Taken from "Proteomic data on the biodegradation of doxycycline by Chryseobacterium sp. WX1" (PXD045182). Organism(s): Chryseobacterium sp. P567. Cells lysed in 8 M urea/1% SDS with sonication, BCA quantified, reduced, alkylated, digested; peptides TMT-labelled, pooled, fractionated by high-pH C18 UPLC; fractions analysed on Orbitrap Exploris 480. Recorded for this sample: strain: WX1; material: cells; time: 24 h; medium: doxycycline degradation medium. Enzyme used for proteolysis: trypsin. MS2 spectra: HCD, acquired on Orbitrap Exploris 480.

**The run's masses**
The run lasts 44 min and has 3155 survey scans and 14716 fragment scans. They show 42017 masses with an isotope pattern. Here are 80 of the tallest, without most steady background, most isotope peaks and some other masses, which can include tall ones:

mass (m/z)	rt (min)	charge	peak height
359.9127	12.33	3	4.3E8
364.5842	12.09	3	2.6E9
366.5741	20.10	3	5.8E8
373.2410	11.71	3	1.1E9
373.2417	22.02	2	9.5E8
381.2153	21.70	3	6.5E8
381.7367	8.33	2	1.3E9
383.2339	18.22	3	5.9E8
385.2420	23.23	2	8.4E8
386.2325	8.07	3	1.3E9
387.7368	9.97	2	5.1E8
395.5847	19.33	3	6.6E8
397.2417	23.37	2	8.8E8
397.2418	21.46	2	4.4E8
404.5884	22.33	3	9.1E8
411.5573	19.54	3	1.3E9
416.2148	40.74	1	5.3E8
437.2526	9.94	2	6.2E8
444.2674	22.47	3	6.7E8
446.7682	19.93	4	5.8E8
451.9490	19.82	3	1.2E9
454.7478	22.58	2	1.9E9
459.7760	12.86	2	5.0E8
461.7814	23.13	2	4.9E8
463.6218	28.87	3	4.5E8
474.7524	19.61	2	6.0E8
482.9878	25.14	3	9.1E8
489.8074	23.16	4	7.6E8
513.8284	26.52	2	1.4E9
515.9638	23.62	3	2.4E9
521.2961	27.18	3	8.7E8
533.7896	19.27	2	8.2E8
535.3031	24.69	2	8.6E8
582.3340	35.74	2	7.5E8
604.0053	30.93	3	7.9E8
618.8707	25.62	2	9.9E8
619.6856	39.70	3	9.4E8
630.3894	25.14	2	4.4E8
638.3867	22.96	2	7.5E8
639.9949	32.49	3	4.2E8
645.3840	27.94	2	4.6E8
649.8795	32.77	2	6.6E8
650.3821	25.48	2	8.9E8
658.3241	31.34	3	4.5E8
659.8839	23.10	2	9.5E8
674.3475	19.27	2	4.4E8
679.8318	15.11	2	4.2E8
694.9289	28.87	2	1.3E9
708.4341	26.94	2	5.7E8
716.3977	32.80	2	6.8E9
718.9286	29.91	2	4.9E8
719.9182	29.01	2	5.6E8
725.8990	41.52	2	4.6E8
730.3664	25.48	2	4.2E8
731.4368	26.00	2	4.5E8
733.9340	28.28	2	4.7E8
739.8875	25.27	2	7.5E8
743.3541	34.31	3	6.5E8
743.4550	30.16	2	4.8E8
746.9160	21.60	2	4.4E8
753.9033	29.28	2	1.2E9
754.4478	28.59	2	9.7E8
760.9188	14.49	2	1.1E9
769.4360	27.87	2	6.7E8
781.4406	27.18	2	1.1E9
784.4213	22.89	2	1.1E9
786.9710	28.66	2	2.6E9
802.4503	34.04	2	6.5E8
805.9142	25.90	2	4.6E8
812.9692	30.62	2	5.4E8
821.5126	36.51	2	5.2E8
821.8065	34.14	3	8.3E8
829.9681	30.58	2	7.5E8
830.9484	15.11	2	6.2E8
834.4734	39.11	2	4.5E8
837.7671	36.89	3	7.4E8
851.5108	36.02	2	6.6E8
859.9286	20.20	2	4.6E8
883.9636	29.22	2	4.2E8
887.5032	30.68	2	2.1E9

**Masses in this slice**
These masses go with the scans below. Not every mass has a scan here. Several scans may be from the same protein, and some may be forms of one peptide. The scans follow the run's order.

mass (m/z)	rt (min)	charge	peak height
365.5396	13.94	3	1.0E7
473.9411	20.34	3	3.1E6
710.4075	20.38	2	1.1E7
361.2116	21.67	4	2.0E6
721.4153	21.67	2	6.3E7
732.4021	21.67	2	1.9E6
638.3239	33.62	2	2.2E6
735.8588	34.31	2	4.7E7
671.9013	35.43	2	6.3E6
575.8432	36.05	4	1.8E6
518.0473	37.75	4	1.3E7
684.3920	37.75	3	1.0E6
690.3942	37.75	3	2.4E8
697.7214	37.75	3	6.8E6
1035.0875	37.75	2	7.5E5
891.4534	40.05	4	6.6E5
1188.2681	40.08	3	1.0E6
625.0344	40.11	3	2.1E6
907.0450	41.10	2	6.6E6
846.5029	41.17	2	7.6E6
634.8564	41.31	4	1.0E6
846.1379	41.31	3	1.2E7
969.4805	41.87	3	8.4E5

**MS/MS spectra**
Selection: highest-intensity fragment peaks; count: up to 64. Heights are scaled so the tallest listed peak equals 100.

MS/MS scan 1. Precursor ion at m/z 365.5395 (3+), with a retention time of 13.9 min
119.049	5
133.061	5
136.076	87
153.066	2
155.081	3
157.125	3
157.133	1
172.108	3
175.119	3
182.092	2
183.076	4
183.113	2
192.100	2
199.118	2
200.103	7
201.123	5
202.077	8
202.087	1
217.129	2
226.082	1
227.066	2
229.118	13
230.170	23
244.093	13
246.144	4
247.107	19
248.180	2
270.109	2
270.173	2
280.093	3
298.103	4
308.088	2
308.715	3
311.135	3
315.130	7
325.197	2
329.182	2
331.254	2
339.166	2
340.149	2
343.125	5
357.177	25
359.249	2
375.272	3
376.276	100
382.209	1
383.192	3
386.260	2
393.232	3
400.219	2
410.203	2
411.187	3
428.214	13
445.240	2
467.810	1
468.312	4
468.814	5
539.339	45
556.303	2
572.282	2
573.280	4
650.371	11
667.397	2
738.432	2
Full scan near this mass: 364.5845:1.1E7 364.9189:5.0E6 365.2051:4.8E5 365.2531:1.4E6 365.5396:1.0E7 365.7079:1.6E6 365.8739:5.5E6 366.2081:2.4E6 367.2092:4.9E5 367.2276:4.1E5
Proposed peptide: LDQAQYK(+229.16) - firm
Assignments: 376.276 is y1+, 136.076 is Imm-Y, 539.339 is y2+, 357.177 is b3+, 230.170 is cleaved tag, 229.118 is b2+, 244.093 is int DQ, 428.214 is b4+, 650.371 is y3-NH3+, 315.130 is int DQA, 200.103 is int QA, 201.123 is a2+, 411.187 is b4-NH3+, 172.108 is int QA-CO, 400.219 is a4+, 359.249 is y1-NH3+, 329.182 is a3+, 340.149 is b3-NH3+, 410.203 is b4-H2O+, 667.397 is y3+, 738.432 is y4+, 339.166 is b3-H2O+, 270.173 is y2++

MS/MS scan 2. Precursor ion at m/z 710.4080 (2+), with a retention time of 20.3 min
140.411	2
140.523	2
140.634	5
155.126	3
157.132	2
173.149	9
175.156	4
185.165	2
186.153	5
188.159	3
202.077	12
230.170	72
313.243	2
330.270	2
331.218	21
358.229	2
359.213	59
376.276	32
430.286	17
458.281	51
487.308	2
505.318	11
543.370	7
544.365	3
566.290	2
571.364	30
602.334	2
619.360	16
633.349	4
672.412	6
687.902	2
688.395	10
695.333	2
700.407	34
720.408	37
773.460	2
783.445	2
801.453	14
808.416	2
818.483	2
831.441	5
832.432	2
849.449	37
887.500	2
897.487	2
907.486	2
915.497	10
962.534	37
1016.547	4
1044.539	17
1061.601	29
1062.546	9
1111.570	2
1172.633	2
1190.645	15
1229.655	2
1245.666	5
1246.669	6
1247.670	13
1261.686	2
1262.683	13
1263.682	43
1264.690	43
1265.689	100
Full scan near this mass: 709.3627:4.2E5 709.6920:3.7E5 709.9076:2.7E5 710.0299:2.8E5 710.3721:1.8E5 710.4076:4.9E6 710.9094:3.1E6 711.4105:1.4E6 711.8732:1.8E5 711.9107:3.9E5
Proposed peptide: (+229.16)-EVIETNEK(+229.16) - firm
Assignments: 230.170 is cleaved tag, 359.213 is b1+, 458.281 is b2+, 962.534 is y6+, 720.408 is y4+, 849.449 is y5+, 700.407 is b4+, 376.276 is y1+, 571.364 is b3+, 1061.601 is y7+, 331.218 is a1+, 1044.539 is b7+, 430.286 is a2+, 619.360 is y3+, 801.453 is b5+, 505.318 is y2+, 915.497 is b6+, 543.370 is a3+, 672.412 is a4+, 831.441 is y5-H2O+, 1016.547 is a7+, 602.334 is y3-NH3+, 783.445 is b5-H2O+, 487.308 is y2-H2O+, 897.487 is b6-H2O+, 773.460 is a5+, 887.500 is a6+

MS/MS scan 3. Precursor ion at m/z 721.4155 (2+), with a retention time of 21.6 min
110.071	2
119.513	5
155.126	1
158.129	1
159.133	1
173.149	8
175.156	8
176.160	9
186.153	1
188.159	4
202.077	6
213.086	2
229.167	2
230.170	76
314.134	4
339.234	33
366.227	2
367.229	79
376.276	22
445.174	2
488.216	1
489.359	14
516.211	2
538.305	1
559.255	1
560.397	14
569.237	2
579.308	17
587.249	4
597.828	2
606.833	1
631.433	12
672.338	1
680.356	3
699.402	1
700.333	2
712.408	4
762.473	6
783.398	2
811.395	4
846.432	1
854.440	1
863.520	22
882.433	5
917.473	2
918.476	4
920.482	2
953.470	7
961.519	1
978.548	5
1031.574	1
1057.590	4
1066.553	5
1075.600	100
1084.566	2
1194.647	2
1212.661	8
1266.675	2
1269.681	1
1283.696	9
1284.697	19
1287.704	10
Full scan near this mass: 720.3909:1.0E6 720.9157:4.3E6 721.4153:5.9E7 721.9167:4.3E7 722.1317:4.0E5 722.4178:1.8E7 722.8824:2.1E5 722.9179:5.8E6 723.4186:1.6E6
Proposed peptide: (+229.16)-HPDTMAAIK(+229.16) - firm
Assignments: 1075.600 is y8+, 367.229 is b1+, 230.170 is cleaved tag, 339.234 is a1+, 863.520 is y6+, 376.276 is y1+, 579.308 is b3+, 560.397 is y3+, 489.359 is y2+, 631.433 is y4+, 953.470 is b7+, 762.473 is y5+, 978.548 is y7+, 882.433 is b6+, 1066.553 is b8+, 712.408 is precursor-H2O++, 1057.590 is y8-H2O+, 587.249 is int PDTMAA, 314.134 is int PDT, 811.395 is b5+, 680.356 is b4+, 516.211 is int PDTMA, 213.086 is int PD, 110.071 is Imm-H, 445.174 is int PDTM, 783.398 is a5+, 961.519 is y7-NH3+, 538.305 is y8++, 854.440 is a6+

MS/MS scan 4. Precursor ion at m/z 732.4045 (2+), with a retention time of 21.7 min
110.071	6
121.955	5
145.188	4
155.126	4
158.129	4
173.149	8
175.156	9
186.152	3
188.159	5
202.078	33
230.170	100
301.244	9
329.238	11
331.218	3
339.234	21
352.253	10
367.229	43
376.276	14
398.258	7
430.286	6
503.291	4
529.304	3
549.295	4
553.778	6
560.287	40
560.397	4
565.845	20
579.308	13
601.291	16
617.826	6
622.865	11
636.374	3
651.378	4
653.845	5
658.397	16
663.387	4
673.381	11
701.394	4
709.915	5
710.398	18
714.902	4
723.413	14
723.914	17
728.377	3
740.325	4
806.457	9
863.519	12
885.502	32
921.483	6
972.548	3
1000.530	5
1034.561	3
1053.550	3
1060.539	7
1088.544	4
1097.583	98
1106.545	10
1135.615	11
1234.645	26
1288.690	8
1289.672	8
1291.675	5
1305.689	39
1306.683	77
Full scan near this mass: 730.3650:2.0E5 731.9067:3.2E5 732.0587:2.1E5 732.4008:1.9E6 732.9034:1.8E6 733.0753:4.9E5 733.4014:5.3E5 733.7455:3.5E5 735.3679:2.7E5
Relative to scan 3, this peptide measures about 21.98 Da heavier. The peaks in common include scan 3's b1+, y1+, y3+ and y6+. Shifted by that mass, divided by the ion's charge: that scan's b3+ to 601.291, b8+ to 1088.544, y7+ to 1000.530, y8+ to 1097.583, y8++ to 549.295.
Proposed peptide: (+229.16)-HPDTMAAIK(+229.16) plus a sodium ion in place of a proton (+21.982 Da), site not determined - good
Assignments: 230.170 is cleaved tag, 1097.583 is y8+, 367.229 is b1+, 339.234 is a1+, 601.291 is b3+, 376.276 is y1+, 863.519 is y6+, 1060.539 is a8+, 110.071 is Imm-H, 1000.530 is y7+, 549.295 is y8++, 560.397 is y3+, 1088.544 is b8+

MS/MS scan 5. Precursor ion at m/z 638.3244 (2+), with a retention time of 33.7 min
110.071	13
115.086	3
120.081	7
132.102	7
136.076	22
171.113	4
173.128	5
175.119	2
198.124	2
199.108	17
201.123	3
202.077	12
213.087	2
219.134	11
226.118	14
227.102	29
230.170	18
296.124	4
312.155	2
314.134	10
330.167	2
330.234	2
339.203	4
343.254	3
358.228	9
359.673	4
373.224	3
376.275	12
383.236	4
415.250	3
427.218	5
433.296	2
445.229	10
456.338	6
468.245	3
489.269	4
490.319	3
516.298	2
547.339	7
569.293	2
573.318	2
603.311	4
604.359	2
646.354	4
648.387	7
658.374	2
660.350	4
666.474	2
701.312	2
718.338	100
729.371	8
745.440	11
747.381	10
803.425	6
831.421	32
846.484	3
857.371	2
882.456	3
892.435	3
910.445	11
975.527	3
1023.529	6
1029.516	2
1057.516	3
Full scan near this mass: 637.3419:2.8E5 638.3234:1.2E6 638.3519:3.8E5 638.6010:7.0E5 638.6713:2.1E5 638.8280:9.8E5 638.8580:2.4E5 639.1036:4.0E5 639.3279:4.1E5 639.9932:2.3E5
Proposed peptide: (+229.16)-QMNDLPESL - firm
Assignments: 718.338 is b4+, 831.421 is b5+, 230.170 is cleaved tag, 219.134 is y2+, 445.229 is y4+, 314.134 is int PES, 358.228 is b1+, 132.102 is y1+, 803.425 is a5+, 427.218 is y4-H2O+, 489.269 is b2+, 296.124 is int PES-H2O, 603.311 is b3+, 201.123 is y2-H2O+, 1057.516 is b7+, 1029.516 is a7+, 701.312 is b4-NH3+, 330.167 is y3-H2O+, 330.234 is a1+

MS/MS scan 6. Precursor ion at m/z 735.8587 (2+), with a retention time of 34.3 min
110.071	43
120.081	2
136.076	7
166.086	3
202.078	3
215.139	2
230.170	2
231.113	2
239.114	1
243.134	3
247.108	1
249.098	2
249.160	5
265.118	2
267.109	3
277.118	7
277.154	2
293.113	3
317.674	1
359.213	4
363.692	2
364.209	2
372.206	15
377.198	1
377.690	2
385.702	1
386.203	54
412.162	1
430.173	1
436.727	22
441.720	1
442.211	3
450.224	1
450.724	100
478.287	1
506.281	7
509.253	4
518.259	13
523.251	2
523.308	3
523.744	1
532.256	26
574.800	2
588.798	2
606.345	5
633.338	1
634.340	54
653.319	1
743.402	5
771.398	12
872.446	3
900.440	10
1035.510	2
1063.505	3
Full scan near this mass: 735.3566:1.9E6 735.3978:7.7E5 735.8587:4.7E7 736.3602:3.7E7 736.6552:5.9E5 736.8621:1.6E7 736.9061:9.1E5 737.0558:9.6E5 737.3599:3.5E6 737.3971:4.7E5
Proposed peptide: (+229.16)-EFQHEYIEF - firm
Assignments: 450.724 is b5++, 634.340 is b3+, 386.203 is b4++, 110.071 is Imm-H, 532.256 is b6++, 771.398 is b4+, 900.440 is b5+, 277.118 is y2-H2O+, 506.281 is b2+, 136.076 is Imm-Y, 606.345 is a3+, 249.160 is int YI-CO, 743.402 is a4+, 359.213 is b1+, 267.109 is int HE, 243.134 is int IE, 872.446 is a5+, 293.113 is int EY, 1063.505 is b6+, 166.086 is y1+, 442.211 is b5-NH3++, 120.081 is Imm-F, 265.118 is int EY-CO, 377.690 is b4-NH3++, 215.139 is int IE-CO, 588.798 is b7++, 523.251 is b6-H2O++, 230.170 is cleaved tag, 277.154 is int YI, 1035.510 is a6+, 249.098 is int HE-H2O, 441.720 is b5-H2O++, 478.287 is a2+, 412.162 is int HEY-H2O, 239.114 is int HE-CO, 523.744 is b6-NH3++, 653.319 is b8++, 430.173 is int HEY, 377.198 is b4-H2O++

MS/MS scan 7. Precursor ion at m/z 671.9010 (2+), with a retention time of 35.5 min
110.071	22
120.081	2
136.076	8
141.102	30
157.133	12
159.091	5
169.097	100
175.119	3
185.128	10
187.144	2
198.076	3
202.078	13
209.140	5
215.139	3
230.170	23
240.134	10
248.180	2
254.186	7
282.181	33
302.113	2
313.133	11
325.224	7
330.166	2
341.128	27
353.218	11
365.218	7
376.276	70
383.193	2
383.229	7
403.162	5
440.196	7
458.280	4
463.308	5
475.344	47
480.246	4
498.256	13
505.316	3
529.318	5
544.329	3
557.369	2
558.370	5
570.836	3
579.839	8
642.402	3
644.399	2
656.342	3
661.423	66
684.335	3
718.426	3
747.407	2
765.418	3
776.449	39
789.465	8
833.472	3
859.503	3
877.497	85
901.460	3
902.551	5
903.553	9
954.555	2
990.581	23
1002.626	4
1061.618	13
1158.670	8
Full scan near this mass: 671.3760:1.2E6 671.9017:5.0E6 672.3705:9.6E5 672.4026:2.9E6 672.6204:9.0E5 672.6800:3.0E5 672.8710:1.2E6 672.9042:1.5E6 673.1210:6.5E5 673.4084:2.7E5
Proposed peptide: IAPAITDWVK(+229.16) - firm
Assignments: 169.097 is int AP, 877.497 is y5+, 376.276 is y1+, 661.423 is y3+, 475.344 is y2+, 776.449 is y4+, 282.181 is b3+, 141.102 is int AP-CO, 990.581 is y6+, 230.170 is cleaved tag, 498.256 is int PAITD, 1061.618 is y7+, 157.133 is a2+, 353.218 is b4+, 240.134 is int APA, 185.128 is b2+, 579.839 is y8++, 1158.670 is y8+, 383.229 is int PAIT, 254.186 is a3+, 325.224 is a4+, 159.091 is Imm-W, 403.162 is int TDW, 684.335 is int PAITDW, 570.836 is y8-H2O++, 215.139 is int IT, 330.166 is int ITD, 644.399 is y3-NH3+, 187.144 is int IT-CO, 302.113 is int DW

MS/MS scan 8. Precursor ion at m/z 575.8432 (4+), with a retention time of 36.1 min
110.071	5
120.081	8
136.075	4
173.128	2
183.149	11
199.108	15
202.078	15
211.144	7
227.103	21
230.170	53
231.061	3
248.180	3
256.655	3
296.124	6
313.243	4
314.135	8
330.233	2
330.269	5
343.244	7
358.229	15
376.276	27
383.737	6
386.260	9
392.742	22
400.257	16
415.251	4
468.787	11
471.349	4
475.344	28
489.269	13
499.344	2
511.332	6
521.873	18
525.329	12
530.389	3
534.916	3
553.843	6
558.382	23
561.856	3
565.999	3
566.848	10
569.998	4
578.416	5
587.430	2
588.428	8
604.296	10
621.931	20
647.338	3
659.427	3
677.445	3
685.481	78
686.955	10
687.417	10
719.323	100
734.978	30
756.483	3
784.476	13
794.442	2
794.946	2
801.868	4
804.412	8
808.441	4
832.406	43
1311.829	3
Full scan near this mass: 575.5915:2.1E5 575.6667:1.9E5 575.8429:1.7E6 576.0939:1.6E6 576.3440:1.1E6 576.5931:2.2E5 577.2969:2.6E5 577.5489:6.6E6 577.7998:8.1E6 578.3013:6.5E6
Proposed peptide: (+229.16)-QMN(+0.98)DLPESLK(+229.16)PIVK(+229.16) - firm
Assignments: 719.323 is b4+, 685.481 is y4+, 230.170 is cleaved tag, 832.406 is b5+, 734.978 is y9++, 475.344 is y2+, 376.276 is y1+, 558.382 is int SLK(+229.16), 227.103 is int PE, 621.931 is y7++, 521.873 is y5++, 358.229 is b1+, 199.108 is int PE-CO, 489.269 is b2+, 784.476 is int PESLK(+229.16), 183.149 is int LP-CO, 604.296 is b3+, 804.412 is a5+, 314.135 is int PES, 588.428 is y3+, 343.244 is y4++, 211.144 is int LP, 296.124 is int PES-H2O, 578.416 is y6++, 808.441 is b10++, 471.349 is int LK(+229.16), 231.061 is int N(+0.98)D, 677.445 is y8-H2O++, 330.233 is a1+

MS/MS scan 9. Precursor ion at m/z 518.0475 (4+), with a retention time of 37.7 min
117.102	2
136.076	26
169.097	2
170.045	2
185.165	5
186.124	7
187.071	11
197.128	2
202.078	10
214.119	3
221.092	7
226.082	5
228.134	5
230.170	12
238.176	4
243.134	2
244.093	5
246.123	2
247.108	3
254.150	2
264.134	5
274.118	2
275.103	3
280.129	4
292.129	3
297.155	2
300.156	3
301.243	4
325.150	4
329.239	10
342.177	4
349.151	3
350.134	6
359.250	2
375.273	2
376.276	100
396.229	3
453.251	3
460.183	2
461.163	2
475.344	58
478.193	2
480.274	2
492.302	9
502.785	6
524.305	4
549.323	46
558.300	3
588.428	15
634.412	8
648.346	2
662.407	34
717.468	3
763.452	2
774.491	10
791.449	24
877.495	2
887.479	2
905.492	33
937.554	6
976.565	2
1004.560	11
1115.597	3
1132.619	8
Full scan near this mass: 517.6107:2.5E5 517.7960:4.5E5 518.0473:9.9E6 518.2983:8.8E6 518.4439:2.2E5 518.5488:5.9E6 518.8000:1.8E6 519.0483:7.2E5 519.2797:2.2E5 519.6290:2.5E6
Proposed peptide: (+229.16)-VYGLENVQYGELVK(+229.16) - firm
Assignments: 376.276 is y1+, 475.344 is y2+, 549.323 is b3+, 662.407 is b4+, 905.492 is b6+, 136.076 is Imm-Y, 791.449 is b5+, 588.428 is y3+, 230.170 is cleaved tag, 1004.560 is b7+, 187.071 is int GE, 774.491 is y5+, 329.239 is b1+, 492.302 is b2+, 634.412 is a4+, 1132.619 is b8+, 186.124 is int NV-CO, 221.092 is int YG, 350.134 is int YGE, 937.554 is y6+, 244.093 is int EN, 228.134 is int VQ, 264.134 is int QY-CO, 226.082 is int EN-H2O, 342.177 is int NVQ, 301.243 is a1+, 238.176 is y2++, 524.305 is y7-H2O++, 214.119 is int NV, 292.129 is int QY, 349.151 is int QYG, 717.468 is y4+, 300.156 is int GLE, 1115.597 is b8-NH3+, 478.193 is int QYGE, 976.565 is a7+, 877.495 is a6+, 763.452 is a5+, 887.479 is b6-H2O+, 243.134 is int LE, 359.250 is y1-NH3+

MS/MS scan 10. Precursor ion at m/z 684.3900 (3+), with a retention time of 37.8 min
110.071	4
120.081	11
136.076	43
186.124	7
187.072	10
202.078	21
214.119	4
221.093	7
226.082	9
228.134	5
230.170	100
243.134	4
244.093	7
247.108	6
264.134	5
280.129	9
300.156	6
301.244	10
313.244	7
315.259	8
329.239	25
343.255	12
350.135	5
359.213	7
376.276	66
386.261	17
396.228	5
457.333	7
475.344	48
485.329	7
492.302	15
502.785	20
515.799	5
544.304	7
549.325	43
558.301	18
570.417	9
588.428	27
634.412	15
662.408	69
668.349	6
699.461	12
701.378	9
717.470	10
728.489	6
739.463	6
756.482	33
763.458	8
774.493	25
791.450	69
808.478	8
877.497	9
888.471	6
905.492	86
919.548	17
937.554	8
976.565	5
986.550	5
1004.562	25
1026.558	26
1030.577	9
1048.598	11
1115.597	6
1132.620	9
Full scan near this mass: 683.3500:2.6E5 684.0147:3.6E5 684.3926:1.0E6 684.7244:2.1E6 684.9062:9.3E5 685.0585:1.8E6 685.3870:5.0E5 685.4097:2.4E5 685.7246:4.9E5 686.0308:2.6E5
Proposed peptide: unassigned

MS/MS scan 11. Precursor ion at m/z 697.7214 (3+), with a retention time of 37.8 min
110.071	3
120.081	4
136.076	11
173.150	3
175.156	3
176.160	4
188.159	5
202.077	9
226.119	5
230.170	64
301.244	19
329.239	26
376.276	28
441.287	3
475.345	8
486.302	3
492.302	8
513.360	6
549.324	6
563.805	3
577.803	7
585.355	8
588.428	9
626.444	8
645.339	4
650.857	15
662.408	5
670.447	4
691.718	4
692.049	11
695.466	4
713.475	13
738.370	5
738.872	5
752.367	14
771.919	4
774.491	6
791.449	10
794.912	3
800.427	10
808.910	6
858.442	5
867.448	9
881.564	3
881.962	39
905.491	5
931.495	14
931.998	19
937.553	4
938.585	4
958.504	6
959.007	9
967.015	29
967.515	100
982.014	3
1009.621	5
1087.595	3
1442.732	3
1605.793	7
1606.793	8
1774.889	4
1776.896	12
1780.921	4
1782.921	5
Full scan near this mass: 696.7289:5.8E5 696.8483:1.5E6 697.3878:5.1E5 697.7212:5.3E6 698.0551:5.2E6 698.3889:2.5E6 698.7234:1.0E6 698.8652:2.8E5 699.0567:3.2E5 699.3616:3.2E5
Proposed peptide: not identified

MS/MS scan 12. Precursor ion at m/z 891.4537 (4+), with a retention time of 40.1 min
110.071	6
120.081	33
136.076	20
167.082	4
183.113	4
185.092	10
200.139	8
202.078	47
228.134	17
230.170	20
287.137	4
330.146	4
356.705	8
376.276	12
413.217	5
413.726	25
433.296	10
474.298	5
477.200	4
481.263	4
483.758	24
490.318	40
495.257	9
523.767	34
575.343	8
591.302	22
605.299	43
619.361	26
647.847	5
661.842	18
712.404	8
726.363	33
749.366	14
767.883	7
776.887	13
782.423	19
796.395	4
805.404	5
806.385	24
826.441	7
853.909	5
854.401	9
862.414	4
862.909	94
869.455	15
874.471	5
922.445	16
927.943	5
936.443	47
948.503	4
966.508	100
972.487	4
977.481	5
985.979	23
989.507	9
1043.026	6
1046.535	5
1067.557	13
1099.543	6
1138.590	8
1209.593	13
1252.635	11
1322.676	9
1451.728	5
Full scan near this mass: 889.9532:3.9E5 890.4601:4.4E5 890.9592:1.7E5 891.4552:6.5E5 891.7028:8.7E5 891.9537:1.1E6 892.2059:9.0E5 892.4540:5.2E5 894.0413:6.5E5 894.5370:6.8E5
Proposed peptide: (+229.16)-MLTHNYGYIETGDFVININATPSYEGGK(+229.16) - firm
Assignments: 966.508 is y7+, 862.909 is b13++, 936.443 is b14++, 605.299 is b8++, 490.318 is y3+, 523.767 is b7++, 726.363 is b10++, 120.081 is Imm-F, 619.361 is y4+, 413.726 is b5++, 483.758 is y7++, 985.979 is b15++, 136.076 is Imm-Y, 230.170 is cleaved tag, 782.423 is y5+, 661.842 is b9++, 228.134 is int IN, 869.455 is y6+, 1067.557 is y8+, 776.887 is b11++, 1209.593 is b8+, 376.276 is y1+, 1252.635 is y10+, 185.092 is int PS, 433.296 is y2+, 1322.676 is b9+, 495.257 is b6++, 989.507 is b6+, 854.401 is b13-NH3++, 356.705 is b4++, 1138.590 is y9+, 712.404 is b4+, 575.343 is b3+, 200.139 is int IN-CO, 826.441 is b5+, 767.883 is b11-H2O++, 1099.543 is b17++, 110.071 is Imm-H, 805.404 is b12++, 853.909 is b13-H2O++, 1451.728 is b10+, 474.298 is b2+, 413.217 is int NINA, 1046.535 is b7+, 972.487 is b6-NH3+, 948.503 is y7-H2O+, 167.082 is int PS-H2O, 287.137 is int NAT, 477.200 is int PSYE, 796.395 is b12-H2O++

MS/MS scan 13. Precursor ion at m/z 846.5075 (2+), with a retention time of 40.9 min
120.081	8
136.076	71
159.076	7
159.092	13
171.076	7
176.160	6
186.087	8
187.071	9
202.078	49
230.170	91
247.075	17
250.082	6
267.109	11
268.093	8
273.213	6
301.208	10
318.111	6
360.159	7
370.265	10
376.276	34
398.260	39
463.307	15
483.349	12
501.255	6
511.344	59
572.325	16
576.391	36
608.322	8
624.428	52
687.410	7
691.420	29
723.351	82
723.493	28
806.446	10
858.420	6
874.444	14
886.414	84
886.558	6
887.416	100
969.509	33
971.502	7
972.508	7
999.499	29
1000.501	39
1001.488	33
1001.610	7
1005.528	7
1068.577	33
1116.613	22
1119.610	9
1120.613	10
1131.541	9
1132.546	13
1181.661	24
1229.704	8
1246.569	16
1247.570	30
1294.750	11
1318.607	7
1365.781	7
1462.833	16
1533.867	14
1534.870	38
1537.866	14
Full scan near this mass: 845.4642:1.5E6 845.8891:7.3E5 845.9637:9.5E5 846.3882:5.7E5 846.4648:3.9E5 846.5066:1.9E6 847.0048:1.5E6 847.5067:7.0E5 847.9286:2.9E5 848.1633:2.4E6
Proposed peptide: (+229.16)-PALIVYDDLSK(+229.16) - good
Assignments: 230.170 is cleaved tag, 136.076 is Imm-Y, 511.344 is b3+, 624.428 is b4+, 398.260 is b2+, 576.391 is y3+, 376.276 is y1+, 969.509 is y6+, 1068.577 is y7+, 691.420 is y4+, 723.493 is b5+, 1181.661 is y8+, 1116.613 is b8+, 463.307 is y2+, 483.349 is a3+, 1294.750 is y9+, 806.446 is y5+, 370.265 is a2+, 1229.704 is b9+, 1365.781 is y10+, 886.558 is b6+

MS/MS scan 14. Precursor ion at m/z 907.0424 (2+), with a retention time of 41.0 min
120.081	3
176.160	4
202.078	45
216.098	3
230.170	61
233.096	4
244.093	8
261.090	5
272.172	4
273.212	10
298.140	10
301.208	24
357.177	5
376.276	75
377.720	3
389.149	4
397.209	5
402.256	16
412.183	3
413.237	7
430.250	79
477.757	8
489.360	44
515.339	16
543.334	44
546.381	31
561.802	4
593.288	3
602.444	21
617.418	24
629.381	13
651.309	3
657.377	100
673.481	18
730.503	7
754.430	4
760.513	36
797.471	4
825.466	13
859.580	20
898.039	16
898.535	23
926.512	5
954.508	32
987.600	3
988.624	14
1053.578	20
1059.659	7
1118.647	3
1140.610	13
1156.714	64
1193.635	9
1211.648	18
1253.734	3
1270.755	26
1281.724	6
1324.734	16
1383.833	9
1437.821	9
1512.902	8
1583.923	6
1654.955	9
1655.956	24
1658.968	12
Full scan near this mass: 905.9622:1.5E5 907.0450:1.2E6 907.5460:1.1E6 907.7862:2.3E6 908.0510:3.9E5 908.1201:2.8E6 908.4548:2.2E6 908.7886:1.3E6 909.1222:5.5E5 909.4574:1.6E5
Proposed peptide: (+229.16)-AEINPAEVSAILK(+229.16) - firm
Assignments: 657.377 is b4+, 430.250 is b2+, 376.276 is y1+, 1156.714 is y9+, 230.170 is cleaved tag, 489.360 is y2+, 543.334 is b3+, 760.513 is y5+, 954.508 is b7+, 1270.755 is y10+, 301.208 is b1+, 898.535 is precursor-NH3++, 602.444 is y3+, 859.580 is y6+, 1053.578 is b8+, 1211.648 is b10+, 673.481 is y4+, 1324.734 is b11+, 402.256 is a2+, 898.039 is precursor-H2O++, 515.339 is a3+, 988.624 is y7+, 1140.610 is b9+, 825.466 is b6+, 629.381 is a4+, 273.212 is a1+, 298.140 is int PAE, 1193.635 is b10-H2O+, 1383.833 is y11+, 1437.821 is b12+, 1059.659 is y8+, 357.177 is int EIN, 926.512 is a7+, 397.209 is int PAEV, 754.430 is b5+, 797.471 is a6+, 1253.734 is y10-NH3+, 412.183 is int NPAE

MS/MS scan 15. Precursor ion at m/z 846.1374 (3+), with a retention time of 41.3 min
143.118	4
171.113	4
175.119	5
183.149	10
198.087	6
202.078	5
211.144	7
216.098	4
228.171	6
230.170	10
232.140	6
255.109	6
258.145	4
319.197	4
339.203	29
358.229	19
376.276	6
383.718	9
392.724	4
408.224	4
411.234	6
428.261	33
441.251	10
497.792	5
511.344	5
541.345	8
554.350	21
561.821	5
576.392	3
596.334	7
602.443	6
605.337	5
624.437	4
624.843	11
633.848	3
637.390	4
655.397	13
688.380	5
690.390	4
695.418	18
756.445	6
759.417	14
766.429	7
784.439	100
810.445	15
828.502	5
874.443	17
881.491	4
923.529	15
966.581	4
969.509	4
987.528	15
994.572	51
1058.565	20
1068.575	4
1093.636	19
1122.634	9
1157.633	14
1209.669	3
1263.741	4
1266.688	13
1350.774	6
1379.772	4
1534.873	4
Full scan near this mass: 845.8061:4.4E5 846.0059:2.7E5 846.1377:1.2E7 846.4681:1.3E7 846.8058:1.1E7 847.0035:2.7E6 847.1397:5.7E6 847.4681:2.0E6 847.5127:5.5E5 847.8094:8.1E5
Proposed peptide: (+229.16)-QPVTEPLQSGIVAIDAM(+15.99)IPVGR - good; or (+229.16)-QPVTEPLQSGIVAIDSMIPVGR - speculative
The fragments do not clearly separate these candidates.
Assignments (best match): 784.439 is b5+, 994.572 is b7+, 428.261 is y4+, 339.203 is int PLQ, 554.350 is b3+, 1058.565 is y10+, 358.229 is b1+, 1093.636 is y11-CH4SO+, 695.418 is y7-CH4SO+, 874.443 is y8+, 810.445 is y8-CH4SO+, 987.528 is y9+, 923.529 is y9-CH4SO+, 759.417 is y7+, 1157.633 is y11+, 655.397 is b4+, 1266.688 is b10+, 230.170 is cleaved tag, 183.149 is int PL-CO, 1122.634 is b8+, 541.345 is y5+, 766.429 is b5-H2O+, 211.144 is int PL, 198.087 is int QS-H2O, 411.234 is y4-NH3+, 232.140 is y2+, 756.445 is a5+, 1350.774 is y14-CH4SO+, 175.119 is y1+, 688.380 is y6+, 143.118 is int GI-CO, 966.581 is a7+, 969.509 is y9-H2O+, 1379.772 is b11+, 1263.741 is y13-CH4SO+, 881.491 is b6+, 216.098 is int QS, 258.145 is int SGI, 171.113 is int GI, 637.390 is b4-H2O+, 1209.669 is b9+

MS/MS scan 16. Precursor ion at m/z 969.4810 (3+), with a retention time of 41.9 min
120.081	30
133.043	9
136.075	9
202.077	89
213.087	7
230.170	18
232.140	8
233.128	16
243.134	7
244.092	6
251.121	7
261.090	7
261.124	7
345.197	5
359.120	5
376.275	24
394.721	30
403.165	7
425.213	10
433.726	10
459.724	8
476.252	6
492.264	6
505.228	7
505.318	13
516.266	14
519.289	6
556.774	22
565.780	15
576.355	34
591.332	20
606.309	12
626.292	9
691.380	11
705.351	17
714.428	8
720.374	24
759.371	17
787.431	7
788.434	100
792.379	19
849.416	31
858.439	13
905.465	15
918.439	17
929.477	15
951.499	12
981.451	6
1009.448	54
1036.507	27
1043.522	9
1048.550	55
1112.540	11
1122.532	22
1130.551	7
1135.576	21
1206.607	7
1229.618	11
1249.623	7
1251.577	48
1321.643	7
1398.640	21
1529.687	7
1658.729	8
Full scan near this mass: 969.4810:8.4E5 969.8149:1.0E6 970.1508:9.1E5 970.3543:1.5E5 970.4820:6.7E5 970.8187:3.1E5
Proposed peptide: (+229.16)-AEVN(+0.98)DVANSVLDGADAVMLSGETSVGR - good
Assignments: 1036.507 is y10+, 1135.576 is y11+, 792.379 is y8+, 230.170 is cleaved tag, 759.371 is b5+, 705.351 is y7+, 905.465 is y9+, 929.477 is b7+, 858.439 is b6+, 1229.618 is b10+, 1112.540 is b9-H2O+, 1043.522 is b8+, 232.140 is y2+, 1130.551 is b9+, 1206.607 is y12+, 1321.643 is y13+, 519.289 is y5+

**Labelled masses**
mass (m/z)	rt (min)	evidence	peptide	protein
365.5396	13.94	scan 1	LDQAQYK(+229.16)	atpA
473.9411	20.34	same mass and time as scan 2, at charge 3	(+229.16)-EVIETNEK(+229.16)	pyk
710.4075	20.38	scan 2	(+229.16)-EVIETNEK(+229.16)	pyk
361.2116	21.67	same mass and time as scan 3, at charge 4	(+229.16)-HPDTMAAIK(+229.16)	atpA
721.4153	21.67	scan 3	(+229.16)-HPDTMAAIK(+229.16)	atpA
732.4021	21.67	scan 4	(+229.16)-HPDTMAAIK(+229.16) + a sodium ion in place of a proton (+21.982 Da) (site open)	atpA
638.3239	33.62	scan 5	(+229.16)-QMNDLPESL	atpA
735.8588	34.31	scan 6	(+229.16)-EFQHEYIEF	atpA
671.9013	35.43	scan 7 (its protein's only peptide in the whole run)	IAPAITDWVK(+229.16)	IucA/IucC family siderophore biosynthesis protein (A0A411DMM2) (rests on one peptide)
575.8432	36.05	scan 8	(+229.16)-QMN(+0.98)DLPESLK(+229.16)PIVK(+229.16)	atpA
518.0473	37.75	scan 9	(+229.16)-VYGLENVQYGELVK(+229.16)	atpA
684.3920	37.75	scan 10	unknown	-
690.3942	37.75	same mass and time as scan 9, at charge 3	(+229.16)-VYGLENVQYGELVK(+229.16)	atpA
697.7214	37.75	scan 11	unknown	-
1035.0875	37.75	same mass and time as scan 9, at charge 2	(+229.16)-VYGLENVQYGELVK(+229.16)	atpA
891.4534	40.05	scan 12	(+229.16)-MLTHNYGYIETGDFVININATPSYEGGK(+229.16)	pyk
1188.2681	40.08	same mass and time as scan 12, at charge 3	(+229.16)-MLTHNYGYIETGDFVININATPSYEGGK(+229.16)	pyk
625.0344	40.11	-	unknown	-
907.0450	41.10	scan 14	(+229.16)-AEINPAEVSAILK(+229.16)	atpA
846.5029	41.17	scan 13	(+229.16)-PALIVYDDLSK(+229.16)	atpA
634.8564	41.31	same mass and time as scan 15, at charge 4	(+229.16)-QPVTEPLQSGIVAIDAM(+15.99)IPVGR	atpA
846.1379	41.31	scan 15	(+229.16)-QPVTEPLQSGIVAIDAM(+15.99)IPVGR	atpA
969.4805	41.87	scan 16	(+229.16)-AEVN(+0.98)DVANSVLDGADAVMLSGETSVGR	pyk

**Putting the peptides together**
- Scans 1, 3, 4, 5, 6, 8, 9, 13, 14 and 15: 9 peptides of ATP synthase subunit alpha (atpA, A0A411DI82, Chryseobacterium indologenes). These scans cover residues 2-14, 42-55, 142-163, 262-272, 320-333, 409-415, 480-488 and 493-501 of its 525 residues.
- Scans 2, 12 and 16: 3 peptides of Pyruvate kinase (pyk, A0A411DI40, Chryseobacterium indologenes). These scans cover residues 134-141, 297-323 and 445-472 of its 481 residues.